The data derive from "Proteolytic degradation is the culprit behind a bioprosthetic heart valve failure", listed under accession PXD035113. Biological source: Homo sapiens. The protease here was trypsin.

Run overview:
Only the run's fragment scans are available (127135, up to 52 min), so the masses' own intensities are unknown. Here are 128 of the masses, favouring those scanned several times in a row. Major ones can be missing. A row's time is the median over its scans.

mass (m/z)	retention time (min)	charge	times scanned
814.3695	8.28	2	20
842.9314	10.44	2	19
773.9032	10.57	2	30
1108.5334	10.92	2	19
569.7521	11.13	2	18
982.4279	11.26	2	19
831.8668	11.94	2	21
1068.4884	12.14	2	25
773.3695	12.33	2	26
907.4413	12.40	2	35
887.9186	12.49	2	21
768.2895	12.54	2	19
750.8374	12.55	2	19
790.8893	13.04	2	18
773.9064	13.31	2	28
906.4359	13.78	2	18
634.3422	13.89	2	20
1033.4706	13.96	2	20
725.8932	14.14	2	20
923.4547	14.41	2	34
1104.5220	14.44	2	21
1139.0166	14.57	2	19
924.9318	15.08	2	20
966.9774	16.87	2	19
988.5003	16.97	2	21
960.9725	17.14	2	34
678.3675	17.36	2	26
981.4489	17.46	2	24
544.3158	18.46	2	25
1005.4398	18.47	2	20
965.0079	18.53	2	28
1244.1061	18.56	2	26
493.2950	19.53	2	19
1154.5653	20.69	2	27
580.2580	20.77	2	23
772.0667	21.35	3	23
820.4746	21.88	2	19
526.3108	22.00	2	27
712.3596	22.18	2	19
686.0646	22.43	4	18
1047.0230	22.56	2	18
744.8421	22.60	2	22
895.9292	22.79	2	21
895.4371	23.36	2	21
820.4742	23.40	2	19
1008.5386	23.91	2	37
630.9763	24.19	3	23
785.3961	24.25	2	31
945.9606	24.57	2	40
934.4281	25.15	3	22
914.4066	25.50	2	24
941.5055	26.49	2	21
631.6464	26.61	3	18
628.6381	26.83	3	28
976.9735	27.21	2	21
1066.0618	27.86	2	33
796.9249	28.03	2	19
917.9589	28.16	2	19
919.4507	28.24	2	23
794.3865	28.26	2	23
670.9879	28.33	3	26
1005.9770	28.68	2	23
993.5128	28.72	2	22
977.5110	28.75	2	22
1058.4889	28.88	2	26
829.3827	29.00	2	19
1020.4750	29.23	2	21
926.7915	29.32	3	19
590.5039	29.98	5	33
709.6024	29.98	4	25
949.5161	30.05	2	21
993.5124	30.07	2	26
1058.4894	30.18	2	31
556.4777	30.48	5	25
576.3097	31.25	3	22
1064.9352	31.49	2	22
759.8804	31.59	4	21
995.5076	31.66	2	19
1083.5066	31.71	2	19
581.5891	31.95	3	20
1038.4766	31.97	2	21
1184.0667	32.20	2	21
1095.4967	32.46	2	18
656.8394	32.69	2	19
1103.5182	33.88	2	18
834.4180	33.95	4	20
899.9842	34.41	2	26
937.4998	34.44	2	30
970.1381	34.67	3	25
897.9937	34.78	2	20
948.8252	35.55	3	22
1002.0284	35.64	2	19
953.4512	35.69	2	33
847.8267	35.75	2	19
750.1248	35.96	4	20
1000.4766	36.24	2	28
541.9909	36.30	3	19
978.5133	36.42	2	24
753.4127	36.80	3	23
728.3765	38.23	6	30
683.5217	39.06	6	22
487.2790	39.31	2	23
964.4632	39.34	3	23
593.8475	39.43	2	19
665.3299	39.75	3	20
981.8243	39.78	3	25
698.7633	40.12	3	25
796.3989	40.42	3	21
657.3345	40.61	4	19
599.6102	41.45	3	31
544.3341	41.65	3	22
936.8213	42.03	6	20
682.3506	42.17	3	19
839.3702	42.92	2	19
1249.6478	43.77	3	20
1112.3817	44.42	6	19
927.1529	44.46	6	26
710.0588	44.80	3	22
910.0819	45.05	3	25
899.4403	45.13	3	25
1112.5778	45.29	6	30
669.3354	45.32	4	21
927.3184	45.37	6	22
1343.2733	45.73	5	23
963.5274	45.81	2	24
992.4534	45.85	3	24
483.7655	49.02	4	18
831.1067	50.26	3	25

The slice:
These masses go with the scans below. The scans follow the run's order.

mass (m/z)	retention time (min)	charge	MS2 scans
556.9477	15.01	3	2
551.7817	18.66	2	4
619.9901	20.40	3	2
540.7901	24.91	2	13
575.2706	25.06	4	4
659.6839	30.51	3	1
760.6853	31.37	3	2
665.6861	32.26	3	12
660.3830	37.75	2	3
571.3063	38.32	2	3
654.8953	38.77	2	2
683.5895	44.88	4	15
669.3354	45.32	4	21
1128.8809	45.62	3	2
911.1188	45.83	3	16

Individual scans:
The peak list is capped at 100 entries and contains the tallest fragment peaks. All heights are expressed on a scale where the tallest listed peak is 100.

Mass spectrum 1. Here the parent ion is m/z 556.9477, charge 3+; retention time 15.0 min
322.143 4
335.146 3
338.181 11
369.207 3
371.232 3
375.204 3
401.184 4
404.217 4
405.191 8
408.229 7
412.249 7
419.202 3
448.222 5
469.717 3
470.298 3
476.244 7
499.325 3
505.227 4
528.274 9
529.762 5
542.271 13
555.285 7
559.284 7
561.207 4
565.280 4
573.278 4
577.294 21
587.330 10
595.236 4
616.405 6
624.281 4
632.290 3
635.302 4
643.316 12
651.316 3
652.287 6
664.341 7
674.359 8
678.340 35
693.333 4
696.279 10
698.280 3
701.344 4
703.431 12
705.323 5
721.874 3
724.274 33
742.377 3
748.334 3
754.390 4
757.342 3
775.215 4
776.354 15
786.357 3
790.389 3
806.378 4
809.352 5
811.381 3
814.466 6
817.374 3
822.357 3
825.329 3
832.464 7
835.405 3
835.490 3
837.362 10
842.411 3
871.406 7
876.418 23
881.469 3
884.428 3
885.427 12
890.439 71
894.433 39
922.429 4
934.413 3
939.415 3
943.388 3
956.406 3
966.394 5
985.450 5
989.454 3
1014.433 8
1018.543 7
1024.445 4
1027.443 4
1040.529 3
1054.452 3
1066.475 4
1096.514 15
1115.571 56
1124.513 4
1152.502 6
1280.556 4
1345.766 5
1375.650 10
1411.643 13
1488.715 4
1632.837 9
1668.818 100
Annotated peaks: 616.405: y5 | 703.431: y6 +S | 832.464: y7 +E | 595.236: b4 | 724.274: b5 +E | 837.362: b6 +I | 966.394: b7 +E | 1152.502: b9 +SV | 705.323: b11(2+) +KE | 371.232: y3-18 | 499.325: y4-18 | 814.466: y7-18 | 408.229: y7-17(2+) | 1488.715: y12-17 | 632.290: b10-17(2+) | 696.279: a5 | 1124.513: a9
Proposed peptides:
#1 YC(+57.02)RDEIESVKELK [90%]

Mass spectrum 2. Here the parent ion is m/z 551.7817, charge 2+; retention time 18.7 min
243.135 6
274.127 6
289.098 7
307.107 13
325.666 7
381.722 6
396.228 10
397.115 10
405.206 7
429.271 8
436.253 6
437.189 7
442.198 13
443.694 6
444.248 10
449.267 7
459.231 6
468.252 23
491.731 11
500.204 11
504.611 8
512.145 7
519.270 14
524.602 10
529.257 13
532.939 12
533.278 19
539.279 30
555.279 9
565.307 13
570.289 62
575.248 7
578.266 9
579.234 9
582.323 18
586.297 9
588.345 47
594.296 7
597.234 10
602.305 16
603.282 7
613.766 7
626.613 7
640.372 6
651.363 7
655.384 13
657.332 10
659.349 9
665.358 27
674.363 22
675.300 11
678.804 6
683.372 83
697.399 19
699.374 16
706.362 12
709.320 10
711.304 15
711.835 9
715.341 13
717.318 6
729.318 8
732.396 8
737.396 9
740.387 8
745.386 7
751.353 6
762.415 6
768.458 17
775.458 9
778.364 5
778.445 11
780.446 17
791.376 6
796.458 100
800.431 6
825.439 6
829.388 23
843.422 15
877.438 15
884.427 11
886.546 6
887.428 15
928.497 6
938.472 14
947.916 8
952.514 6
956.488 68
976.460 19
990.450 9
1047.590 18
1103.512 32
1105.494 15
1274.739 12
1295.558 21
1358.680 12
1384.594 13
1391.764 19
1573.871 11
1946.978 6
Annotated peaks: 307.107: y3 +C(+57.02)GA | 533.278: y5 +LL | 887.428: y8 +PQE | 570.289: b5 | 683.372: b6 +L | 796.458: b7 +L | 956.488: b8 +C(+57.02) | 289.098: y3-18 | 665.358: b6-18 | 778.445: b7-18 | 938.472: b8-18 | 768.458: a7 | 928.497: a8
Proposed peptides:
#1 KSPQELLC(+57.02)GA [99%]

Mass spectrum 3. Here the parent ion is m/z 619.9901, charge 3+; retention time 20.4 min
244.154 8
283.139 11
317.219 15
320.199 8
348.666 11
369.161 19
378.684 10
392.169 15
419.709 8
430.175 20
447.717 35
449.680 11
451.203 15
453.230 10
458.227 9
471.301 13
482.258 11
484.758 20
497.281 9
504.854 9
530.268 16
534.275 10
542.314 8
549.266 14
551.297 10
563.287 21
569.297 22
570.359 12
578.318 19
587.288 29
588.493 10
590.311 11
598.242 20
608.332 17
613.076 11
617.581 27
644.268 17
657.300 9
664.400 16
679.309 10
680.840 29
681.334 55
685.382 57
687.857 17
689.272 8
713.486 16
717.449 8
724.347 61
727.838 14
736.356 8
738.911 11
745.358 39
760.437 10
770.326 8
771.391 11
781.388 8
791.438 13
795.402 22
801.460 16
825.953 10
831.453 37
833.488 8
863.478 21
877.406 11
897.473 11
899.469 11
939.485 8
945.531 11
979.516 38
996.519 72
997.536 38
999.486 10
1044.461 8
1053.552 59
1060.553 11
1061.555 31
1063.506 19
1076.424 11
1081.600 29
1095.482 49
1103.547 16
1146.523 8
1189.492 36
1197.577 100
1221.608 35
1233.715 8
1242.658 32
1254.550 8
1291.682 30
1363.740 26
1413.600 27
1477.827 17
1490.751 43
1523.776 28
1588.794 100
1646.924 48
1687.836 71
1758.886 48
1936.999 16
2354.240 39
Annotated peaks: 317.219: y3 +GLK | 664.400: y6 +AYI | 801.460: y7 +H | 945.531: y9 +GS | 1060.553: y10 +D | 680.840: y12(2+) +YH | 745.358: y13(2+) +E | 1588.794: y14 +V | 530.268: y14(3+) | 1687.836: y15 +V | 563.287: y15(3+) | 1758.886: y16 +A | 736.356: y13-18(2+)
Proposed peptides:
#1 VAVVEYHDGSHAYIGLK [99%]

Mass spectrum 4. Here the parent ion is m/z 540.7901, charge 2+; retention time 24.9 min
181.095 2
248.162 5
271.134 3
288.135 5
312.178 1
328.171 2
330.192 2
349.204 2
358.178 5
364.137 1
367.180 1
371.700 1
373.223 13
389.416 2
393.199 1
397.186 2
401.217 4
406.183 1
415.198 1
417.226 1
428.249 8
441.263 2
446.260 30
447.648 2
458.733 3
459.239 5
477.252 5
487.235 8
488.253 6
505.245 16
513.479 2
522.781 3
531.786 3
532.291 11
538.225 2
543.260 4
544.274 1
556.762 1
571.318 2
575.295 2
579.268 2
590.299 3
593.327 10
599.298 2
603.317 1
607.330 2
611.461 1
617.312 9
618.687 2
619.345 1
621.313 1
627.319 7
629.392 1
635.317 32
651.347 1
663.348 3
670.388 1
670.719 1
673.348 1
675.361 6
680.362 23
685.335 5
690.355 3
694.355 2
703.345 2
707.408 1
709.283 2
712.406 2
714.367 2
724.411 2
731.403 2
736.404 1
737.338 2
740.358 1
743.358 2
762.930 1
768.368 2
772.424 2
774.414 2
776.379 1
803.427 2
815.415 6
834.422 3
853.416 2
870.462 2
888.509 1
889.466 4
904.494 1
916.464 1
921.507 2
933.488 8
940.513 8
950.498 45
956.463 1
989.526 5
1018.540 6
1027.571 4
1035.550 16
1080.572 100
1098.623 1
Annotated peaks: no assignments
Proposed peptides: no reliable match

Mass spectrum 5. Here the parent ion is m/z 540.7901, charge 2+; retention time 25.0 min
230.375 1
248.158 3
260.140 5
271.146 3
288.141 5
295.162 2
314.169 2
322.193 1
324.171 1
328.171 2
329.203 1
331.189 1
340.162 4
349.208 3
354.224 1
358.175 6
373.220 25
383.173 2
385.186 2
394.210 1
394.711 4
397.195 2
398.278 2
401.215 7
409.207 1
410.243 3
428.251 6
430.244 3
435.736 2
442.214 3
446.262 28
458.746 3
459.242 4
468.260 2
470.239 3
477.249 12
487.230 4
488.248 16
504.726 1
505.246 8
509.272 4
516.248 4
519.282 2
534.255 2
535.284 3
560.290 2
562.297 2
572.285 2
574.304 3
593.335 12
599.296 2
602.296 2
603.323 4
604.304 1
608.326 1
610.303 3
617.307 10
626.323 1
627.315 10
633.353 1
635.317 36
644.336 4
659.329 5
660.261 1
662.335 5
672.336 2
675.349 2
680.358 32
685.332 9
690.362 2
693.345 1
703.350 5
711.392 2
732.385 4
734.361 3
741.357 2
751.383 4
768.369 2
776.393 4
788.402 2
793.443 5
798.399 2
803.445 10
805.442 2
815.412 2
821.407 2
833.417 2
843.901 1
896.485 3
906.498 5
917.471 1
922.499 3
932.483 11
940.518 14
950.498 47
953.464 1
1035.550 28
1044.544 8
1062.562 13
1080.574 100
Annotated peaks: no assignments
Proposed peptides: unknown

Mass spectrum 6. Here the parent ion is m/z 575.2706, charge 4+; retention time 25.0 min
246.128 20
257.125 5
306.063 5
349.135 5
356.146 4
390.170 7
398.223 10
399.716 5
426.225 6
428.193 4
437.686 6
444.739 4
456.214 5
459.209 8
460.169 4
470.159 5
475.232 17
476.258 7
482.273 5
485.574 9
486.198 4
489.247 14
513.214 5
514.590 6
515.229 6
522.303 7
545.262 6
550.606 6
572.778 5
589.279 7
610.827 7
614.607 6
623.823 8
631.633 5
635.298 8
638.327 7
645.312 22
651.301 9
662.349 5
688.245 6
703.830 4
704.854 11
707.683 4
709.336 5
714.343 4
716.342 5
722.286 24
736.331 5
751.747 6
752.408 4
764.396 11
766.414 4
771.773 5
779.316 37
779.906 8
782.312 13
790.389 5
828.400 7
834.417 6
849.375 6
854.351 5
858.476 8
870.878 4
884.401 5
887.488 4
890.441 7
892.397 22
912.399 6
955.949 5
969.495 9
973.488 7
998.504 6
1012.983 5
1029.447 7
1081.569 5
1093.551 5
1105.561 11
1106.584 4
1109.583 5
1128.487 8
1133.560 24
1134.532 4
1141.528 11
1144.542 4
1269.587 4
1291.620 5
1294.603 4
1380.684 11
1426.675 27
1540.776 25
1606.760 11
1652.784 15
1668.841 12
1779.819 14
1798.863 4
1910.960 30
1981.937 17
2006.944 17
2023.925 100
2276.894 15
Annotated peaks: 475.232: y4 | 722.286: y6 +SC(+57.02) | 779.316: y7 +G | 892.397: y8 +I | 1029.447: y9 +H | 515.229: y9(2+) | 645.312: y11(2+) +FL | 1426.675: y12 +H | 834.417: y14(2+) +QL | 955.949: y16(2+) +N(+0.98)Q | 1012.983: y17(2+) +N | 1269.587: b10 | 635.298: b10(2+) | 703.830: b11(2+) +H | 651.301: b16(3+) | 2006.944: y17-18 | 246.128: a2
Proposed peptides:
#1 C(+57.02)LNN(+0.98)QQLHFLHIGSC(+57.02)QDGR [65%]
#2 C(+57.02)LNNQ(+0.98)QLHFLHIGSC(+57.02)QDGR [15%]
#3 C(+57.02)LN(+0.98)NQQLHFLHIGSC(+57.02)QDGR [10%]
#4 C(+57.02)LNNQQ(+0.98)LHFLHIGSC(+57.02)QDGR [5%]
The doubt is over which residue is modified.

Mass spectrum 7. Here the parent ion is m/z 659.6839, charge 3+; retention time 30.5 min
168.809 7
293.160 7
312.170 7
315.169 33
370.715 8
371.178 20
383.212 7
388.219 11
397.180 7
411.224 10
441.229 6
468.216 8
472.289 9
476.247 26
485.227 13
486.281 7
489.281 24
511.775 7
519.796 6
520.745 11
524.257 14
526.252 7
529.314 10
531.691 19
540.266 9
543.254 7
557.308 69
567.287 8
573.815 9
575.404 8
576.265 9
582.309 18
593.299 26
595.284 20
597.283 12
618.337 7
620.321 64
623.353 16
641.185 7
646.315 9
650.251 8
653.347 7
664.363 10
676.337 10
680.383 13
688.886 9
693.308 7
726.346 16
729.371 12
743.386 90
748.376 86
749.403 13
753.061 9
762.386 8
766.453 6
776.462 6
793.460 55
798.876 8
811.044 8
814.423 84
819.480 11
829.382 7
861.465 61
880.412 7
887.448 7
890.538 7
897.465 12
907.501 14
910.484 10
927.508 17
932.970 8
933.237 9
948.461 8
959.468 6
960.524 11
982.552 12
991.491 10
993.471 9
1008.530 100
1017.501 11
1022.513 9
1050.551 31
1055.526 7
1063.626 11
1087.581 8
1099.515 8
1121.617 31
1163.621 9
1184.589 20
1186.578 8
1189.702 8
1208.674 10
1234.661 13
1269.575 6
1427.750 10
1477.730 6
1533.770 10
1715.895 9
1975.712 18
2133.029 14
Annotated peaks: 557.308: y6 | 743.386: y7 +W | 814.423: y8 +A | 927.508: y9 +L | 1184.589: y11 +PC(+57.02) | 623.353: b6 | 680.383: b7 +G | 793.460: b8 +L | 1050.551: b10 +PC(+57.02) | 1163.621: b11 +L | 582.309: b11(2+) | 1234.661: b12 +A | 726.346: y7-17 | 910.484: y9-17 | 371.178: int. LPC(+57.02)
Proposed peptides:
#1 LAVTTHGLPC(+57.02)LAWAS(-18.01)AQAK [30%]
#2 none of these [70%]

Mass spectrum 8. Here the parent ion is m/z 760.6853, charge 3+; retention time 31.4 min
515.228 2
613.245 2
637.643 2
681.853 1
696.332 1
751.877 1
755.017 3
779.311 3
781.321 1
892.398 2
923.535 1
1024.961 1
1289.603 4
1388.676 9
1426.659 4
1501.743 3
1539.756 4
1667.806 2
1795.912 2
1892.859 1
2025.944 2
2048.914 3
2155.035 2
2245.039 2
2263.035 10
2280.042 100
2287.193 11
Annotated peaks: 779.311: y7 | 892.398: y8 +I | 515.228: y9(2+) +H | 1289.603: y11 +FL | 1426.659: y12 +H | 1539.756: y13 +L | 1667.806: y14 +Q | 1892.859: y16 +N(-17.03)Q | 613.245: b5 | 1388.676: b11 | 1501.743: b12 +I | 2048.914: b17 | 1024.961: b17(2+) | 755.017: p-17(3+) | 2280.042: p
Proposed peptides:
#1 C(+57.02)LNN(-17.03)QQLHFLHIGSC(+57.02)QDGR [30%]
#2 C(+57.02)LN(-17.03)NQQLHFLHIGSC(+57.02)QDGR [25%]
#3 C(+57.02)LNNQ(-17.03)QLHFLHIGSC(+57.02)QDGR [15%]
#4 none of these [30%]
The doubt is over which residue is modified.

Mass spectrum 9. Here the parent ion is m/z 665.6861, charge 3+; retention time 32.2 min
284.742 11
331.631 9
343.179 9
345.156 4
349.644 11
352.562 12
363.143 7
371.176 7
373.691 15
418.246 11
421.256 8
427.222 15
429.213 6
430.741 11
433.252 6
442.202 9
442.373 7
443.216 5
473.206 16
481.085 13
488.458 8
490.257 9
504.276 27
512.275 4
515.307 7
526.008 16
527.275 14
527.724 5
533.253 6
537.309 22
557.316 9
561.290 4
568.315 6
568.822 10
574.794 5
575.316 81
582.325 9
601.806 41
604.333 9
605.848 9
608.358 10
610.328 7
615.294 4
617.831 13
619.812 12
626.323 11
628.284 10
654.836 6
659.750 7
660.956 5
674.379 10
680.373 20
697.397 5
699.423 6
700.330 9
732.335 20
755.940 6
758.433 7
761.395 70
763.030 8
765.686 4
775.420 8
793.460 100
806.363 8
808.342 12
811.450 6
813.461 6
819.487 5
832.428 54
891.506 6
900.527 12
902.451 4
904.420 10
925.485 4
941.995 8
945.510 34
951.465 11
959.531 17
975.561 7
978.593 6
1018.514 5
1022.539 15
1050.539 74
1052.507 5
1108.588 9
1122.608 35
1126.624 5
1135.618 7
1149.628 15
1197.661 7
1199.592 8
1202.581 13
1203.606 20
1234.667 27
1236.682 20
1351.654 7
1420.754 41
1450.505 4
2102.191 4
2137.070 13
Annotated peaks: 504.276: y5 | 575.316: y6 +A | 761.395: y7 +W | 832.428: y8 +A | 945.510: y9 +L | 1202.581: y11 +PC(+57.02) | 601.806: y11(2+) | 680.373: b7 | 793.460: b8 +L | 1050.539: b10 +PC(+57.02) | 582.325: b11(2+) +L | 1234.667: b12 +A | 617.831: b12(2+) | 1420.754: b13 +W | 1022.539: a10 | 345.156: int. WAS | 371.176: int. LPC(+57.02)
Proposed peptides:
#1 LAVTTHGLPC(+57.02)LAWASAQAK [90%]

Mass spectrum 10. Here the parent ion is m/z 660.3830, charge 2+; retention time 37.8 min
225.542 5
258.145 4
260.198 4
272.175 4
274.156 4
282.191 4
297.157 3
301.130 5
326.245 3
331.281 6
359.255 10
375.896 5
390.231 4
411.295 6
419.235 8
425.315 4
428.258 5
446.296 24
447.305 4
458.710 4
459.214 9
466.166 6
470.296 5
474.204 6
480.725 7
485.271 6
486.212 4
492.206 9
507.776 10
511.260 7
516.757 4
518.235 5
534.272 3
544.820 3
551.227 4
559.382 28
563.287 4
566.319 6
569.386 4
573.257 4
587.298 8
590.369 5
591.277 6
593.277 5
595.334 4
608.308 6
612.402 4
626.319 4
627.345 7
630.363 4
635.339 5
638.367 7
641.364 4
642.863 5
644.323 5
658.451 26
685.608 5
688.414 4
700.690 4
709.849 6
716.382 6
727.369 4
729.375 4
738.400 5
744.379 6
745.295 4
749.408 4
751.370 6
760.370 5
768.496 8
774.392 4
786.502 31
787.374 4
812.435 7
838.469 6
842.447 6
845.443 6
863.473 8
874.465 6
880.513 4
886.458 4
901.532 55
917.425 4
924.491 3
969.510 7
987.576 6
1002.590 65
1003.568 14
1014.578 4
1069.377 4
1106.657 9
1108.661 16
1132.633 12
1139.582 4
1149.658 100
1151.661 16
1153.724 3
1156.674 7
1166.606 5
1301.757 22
Annotated peaks: 260.198: y2 +LK | 446.296: y4 +SV | 559.382: y5 +L | 658.451: y6 +V | 786.502: y7 +Q | 901.532: y8 +D | 1002.590: y9 +T | 1149.658: y10 +F | 419.235: b4 | 874.465: b8 | 768.496: y7-18 | 1132.633: y10-17 | 566.319: y10-18(2+) | 492.206: int. FTDQ
Proposed peptides:
#1 GIFTDQVLSVLK [99%]

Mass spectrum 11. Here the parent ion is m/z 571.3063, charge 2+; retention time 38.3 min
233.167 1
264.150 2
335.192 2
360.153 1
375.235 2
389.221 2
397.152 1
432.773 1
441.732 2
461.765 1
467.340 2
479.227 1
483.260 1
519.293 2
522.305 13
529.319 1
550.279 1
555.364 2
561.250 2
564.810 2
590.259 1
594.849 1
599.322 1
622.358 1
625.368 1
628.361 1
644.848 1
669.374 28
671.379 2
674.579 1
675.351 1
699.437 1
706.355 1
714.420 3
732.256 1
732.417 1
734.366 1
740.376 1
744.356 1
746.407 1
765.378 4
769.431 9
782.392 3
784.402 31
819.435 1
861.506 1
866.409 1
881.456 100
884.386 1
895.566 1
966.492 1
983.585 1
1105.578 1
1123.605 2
Annotated peaks: 375.235: y3 +TRV | 522.305: y4 +F | 669.374: y5 +F | 335.192: y5(2+) | 784.402: y6 +D | 881.456: y7 +P | 233.167: a2
Proposed peptides:
#1 LFPDFFTRV [99%]

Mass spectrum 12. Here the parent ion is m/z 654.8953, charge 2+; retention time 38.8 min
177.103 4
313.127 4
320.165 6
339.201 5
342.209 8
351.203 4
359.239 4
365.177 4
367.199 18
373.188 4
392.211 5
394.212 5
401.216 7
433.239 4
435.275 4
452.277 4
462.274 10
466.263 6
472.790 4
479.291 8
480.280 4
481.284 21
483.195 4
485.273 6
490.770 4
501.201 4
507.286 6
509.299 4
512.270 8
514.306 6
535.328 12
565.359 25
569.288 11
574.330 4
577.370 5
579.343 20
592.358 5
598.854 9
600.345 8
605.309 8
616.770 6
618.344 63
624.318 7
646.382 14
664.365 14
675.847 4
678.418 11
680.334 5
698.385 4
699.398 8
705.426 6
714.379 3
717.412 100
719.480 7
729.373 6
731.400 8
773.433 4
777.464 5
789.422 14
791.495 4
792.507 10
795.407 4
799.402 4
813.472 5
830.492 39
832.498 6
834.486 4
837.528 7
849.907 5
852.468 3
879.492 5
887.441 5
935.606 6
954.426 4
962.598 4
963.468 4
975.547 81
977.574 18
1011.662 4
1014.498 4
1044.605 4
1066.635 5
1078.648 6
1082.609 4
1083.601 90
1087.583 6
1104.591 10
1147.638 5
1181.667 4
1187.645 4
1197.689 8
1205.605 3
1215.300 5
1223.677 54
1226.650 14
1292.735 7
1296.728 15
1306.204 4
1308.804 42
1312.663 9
Annotated peaks: no assignments
Proposed peptides: not identified

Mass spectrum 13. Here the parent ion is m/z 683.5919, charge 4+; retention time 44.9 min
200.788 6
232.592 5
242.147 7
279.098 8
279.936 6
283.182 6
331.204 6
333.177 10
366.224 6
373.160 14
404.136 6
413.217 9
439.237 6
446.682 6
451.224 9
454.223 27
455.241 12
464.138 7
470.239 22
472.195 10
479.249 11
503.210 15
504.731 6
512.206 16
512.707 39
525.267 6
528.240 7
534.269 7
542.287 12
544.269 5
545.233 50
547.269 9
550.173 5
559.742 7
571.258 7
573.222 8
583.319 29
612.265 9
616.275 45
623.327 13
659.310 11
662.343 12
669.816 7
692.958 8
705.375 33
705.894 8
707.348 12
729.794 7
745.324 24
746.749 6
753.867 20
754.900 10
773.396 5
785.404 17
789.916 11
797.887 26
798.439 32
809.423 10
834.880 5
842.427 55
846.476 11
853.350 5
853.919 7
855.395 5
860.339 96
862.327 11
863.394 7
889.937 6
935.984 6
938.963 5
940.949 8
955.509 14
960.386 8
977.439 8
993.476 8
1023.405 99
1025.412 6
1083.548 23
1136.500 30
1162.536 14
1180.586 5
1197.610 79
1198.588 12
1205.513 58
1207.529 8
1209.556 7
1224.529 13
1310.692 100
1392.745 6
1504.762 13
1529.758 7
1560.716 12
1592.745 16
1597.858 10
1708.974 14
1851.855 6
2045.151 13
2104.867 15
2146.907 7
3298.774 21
Annotated peaks: 333.177: y2 +E(+57.02)K | 470.239: y3 +H | 583.319: y4 +L | 842.427: y6 +C(+57.02)V | 955.509: y7 +L | 1083.548: y8 +Q | 542.287: y8(2+) | 1197.610: y9 +N | 1310.692: y10 +L | 705.375: y11(2+) +V | 798.439: y13(2+) +SV | 1708.974: y14 +L | 545.233: b4 | 616.275: b5 +A | 745.324: b6 +E | 373.160: b6(2+) | 860.339: b7 +D | 1023.405: b8 +Y | 512.206: b8(2+) | 1136.500: b9 +L | 612.265: b10(2+) +S | 1180.586: y9-17 | 1392.745: y11-17 | 789.916: y13-17(2+) | 846.476: y14-17(2+) | 559.742: b9-18(2+) | 1205.513: b10-18 | 279.098: int. DY
Proposed peptides:
#1 RMPC(+57.02)AEDYLSVVLNQLC(+57.02)VLHE(+57.02)K [55%]
#2 RMPC(+57.02)AEDYLSVVLNQLC(+57.02)VLH(+57.02)EK [10%]
#3 RMPC(+57.02)AEDYLSVVLNQLC(+57.02)VLHEK(+57.02) [10%]
#4 none of these [25%]
The doubt is over which residue is modified.

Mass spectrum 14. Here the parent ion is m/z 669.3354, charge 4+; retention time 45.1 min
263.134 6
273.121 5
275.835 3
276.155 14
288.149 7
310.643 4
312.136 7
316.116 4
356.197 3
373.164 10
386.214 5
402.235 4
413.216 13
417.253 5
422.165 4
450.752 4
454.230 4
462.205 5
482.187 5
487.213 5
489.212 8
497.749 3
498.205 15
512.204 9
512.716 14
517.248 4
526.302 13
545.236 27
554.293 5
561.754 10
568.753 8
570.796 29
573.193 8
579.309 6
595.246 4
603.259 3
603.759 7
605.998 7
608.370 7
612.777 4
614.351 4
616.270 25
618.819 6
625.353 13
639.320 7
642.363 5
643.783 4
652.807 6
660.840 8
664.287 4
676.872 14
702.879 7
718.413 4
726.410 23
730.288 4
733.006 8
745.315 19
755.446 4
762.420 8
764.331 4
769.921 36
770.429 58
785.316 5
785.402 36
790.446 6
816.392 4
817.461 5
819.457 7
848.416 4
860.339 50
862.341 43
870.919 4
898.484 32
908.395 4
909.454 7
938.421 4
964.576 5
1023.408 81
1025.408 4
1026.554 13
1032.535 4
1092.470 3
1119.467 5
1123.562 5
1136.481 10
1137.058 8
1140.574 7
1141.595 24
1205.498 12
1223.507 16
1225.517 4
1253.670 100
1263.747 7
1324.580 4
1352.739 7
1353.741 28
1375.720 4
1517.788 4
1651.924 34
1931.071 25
Annotated peaks: 276.155: y2 +EK | 413.216: y3 +H | 526.302: y4 +L | 785.402: y6 +C(+57.02)V | 898.484: y7 +L | 1026.554: y8 +Q | 1140.574: y9 +N | 570.796: y9(2+) | 1253.670: y10 +L | 1352.739: y11 +V | 676.872: y11(2+) | 726.410: y12(2+) +V | 769.921: y13(2+) +S | 1651.924: y14 +L | 288.149: b2 +RM | 545.236: b4 +PC(+57.02) | 273.121: b4(2+) | 616.270: b5 +A | 745.315: b6 +E | 373.164: b6(2+) | 860.339: b7 +D | 1023.408: b8 +Y | 512.204: b8(2+) | 1136.481: b9 +L | 568.753: b9(2+) | 1223.507: b10 +S | 1123.562: y9-17 | 618.819: y10-17(2+) | 817.461: y14-18(2+) | 1137.058: y19-17(2+) | 422.165: b7-17(2+) | 1119.467: b9-17 | 1205.498: b10-18 | 603.259: b10-18(2+) | 603.759: b10-17(2+) | 816.392: b14-17(2+) | 316.116: int. AED | 770.429: y13(2+)+i
Proposed peptides:
#1 RMPC(+57.02)AEDYLSVVLNQLC(+57.02)VLHEK [99%]

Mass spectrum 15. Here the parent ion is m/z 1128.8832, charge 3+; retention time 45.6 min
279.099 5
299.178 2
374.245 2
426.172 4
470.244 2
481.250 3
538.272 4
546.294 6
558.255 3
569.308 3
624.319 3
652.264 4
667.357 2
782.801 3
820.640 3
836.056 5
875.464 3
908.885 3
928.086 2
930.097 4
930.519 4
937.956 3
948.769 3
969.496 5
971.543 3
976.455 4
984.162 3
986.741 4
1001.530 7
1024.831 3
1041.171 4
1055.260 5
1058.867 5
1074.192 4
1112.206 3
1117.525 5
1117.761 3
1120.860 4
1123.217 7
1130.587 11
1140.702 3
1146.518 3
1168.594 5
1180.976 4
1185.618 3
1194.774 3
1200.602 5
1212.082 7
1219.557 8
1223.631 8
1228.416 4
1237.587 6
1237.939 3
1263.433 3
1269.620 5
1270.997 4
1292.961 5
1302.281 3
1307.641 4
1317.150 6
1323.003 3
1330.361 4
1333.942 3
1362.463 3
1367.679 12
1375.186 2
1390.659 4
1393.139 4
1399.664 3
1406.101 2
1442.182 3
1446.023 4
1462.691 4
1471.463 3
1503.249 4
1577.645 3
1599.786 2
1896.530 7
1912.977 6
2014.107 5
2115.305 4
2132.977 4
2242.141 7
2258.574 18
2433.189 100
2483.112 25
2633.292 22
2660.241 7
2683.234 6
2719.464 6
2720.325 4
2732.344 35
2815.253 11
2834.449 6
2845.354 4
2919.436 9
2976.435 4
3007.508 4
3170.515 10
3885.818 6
Annotated peaks: 1599.786: y13 | 2633.292: y22 | 1317.150: y22(2+) | 1390.659: y23(2+) +F | 1307.641: b11 | 2242.141: b20 | 1200.602: y20-18(2+)
Proposed peptides:
#1 WMKASFTNVIETQFTVSGLTEDQRYEFR with an M+1 precursor [50%]
#2 none of these [50%]

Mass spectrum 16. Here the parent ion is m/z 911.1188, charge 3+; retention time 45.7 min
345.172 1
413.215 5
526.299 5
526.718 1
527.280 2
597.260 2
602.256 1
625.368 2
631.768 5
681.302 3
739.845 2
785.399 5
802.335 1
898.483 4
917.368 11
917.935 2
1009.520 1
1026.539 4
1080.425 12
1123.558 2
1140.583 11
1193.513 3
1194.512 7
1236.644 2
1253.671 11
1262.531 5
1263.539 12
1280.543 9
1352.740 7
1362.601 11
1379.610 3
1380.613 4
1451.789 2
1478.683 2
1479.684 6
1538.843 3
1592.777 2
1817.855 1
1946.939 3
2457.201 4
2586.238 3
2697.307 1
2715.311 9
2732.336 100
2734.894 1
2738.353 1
Against scan 14, this peptide measures about 57.02 Da heavier. Shared peaks include that scan's y3, y4, y6, y7, y8, y9, y10 and y11. Shifted by that mass: scan 14's b2 to 345.172, b4 to 602.256, b6 to 802.335, b7 to 917.368, b8 to 1080.425.
Annotated peaks: 413.215: y3 +HEK | 526.299: y4 +L | 625.368: y5 +V | 785.399: y6 +C(+57.02) | 898.483: y7 +L | 1026.539: y8 +Q | 1140.583: y9 +N | 1253.671: y10 +L | 1352.740: y11 +V | 1538.843: y13 +SV | 345.172: b2 +(+57.02)-RM | 602.256: b4 +PC(+57.02) | 802.335: b6 +AE | 917.368: b7 +D | 1080.425: b8 +Y | 1193.513: b9 +L | 597.260: b9(2+) | 1280.543: b10 +S | 1379.610: b11 +V | 1478.683: b12 +V | 739.845: b12(2+) | 1946.939: b16 | 1009.520: y8-17 | 1123.558: y9-17 | 1236.644: y10-17 | 1262.531: b10-18 | 631.768: b10-18(2+) | 681.302: b11-18(2+) | 1380.613: b11+i
Proposed peptides:
#1 (+57.02)-RMPC(+57.02)AEDYLSVVLNQLC(+57.02)VLHEK [60%]
#2 RM(+57.02)PC(+57.02)AEDYLSVVLNQLC(+57.02)VLHEK [10%]
#3 none of these [30%]
The doubt is over which residue is modified.

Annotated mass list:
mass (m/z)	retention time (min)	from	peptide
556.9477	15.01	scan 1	YC(+57.02)RDEIESVKELK
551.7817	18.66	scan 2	KSPQELLC(+57.02)GA
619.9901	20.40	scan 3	VAVVEYHDGSHAYIGLK
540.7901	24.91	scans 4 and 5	unknown
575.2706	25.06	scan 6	C(+57.02)LNN(+0.98)QQLHFLHIGSC(+57.02)QDGR (site uncertain)
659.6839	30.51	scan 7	LAVTTHGLPC(+57.02)LAWAS(-18.01)AQAK (only a guess)
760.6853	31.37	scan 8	C(+57.02)LNN(-17.03)QQLHFLHIGSC(+57.02)QDGR (only a guess)
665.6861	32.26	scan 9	LAVTTHGLPC(+57.02)LAWASAQAK
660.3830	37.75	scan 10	GIFTDQVLSVLK
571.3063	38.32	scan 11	LFPDFFTRV
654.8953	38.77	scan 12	unknown
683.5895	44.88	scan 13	RMPC(+57.02)AEDYLSVVLNQLC(+57.02)VLHE(+57.02)K (uncertain)
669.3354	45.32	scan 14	RMPC(+57.02)AEDYLSVVLNQLC(+57.02)VLHEK
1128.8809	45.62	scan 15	WMKASFTNVIETQFTVSGLTEDQRYEFR with an M+1 precursor (only a guess)
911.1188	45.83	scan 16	(+57.02)-RMPC(+57.02)AEDYLSVVLNQLC(+57.02)VLHEK (uncertain)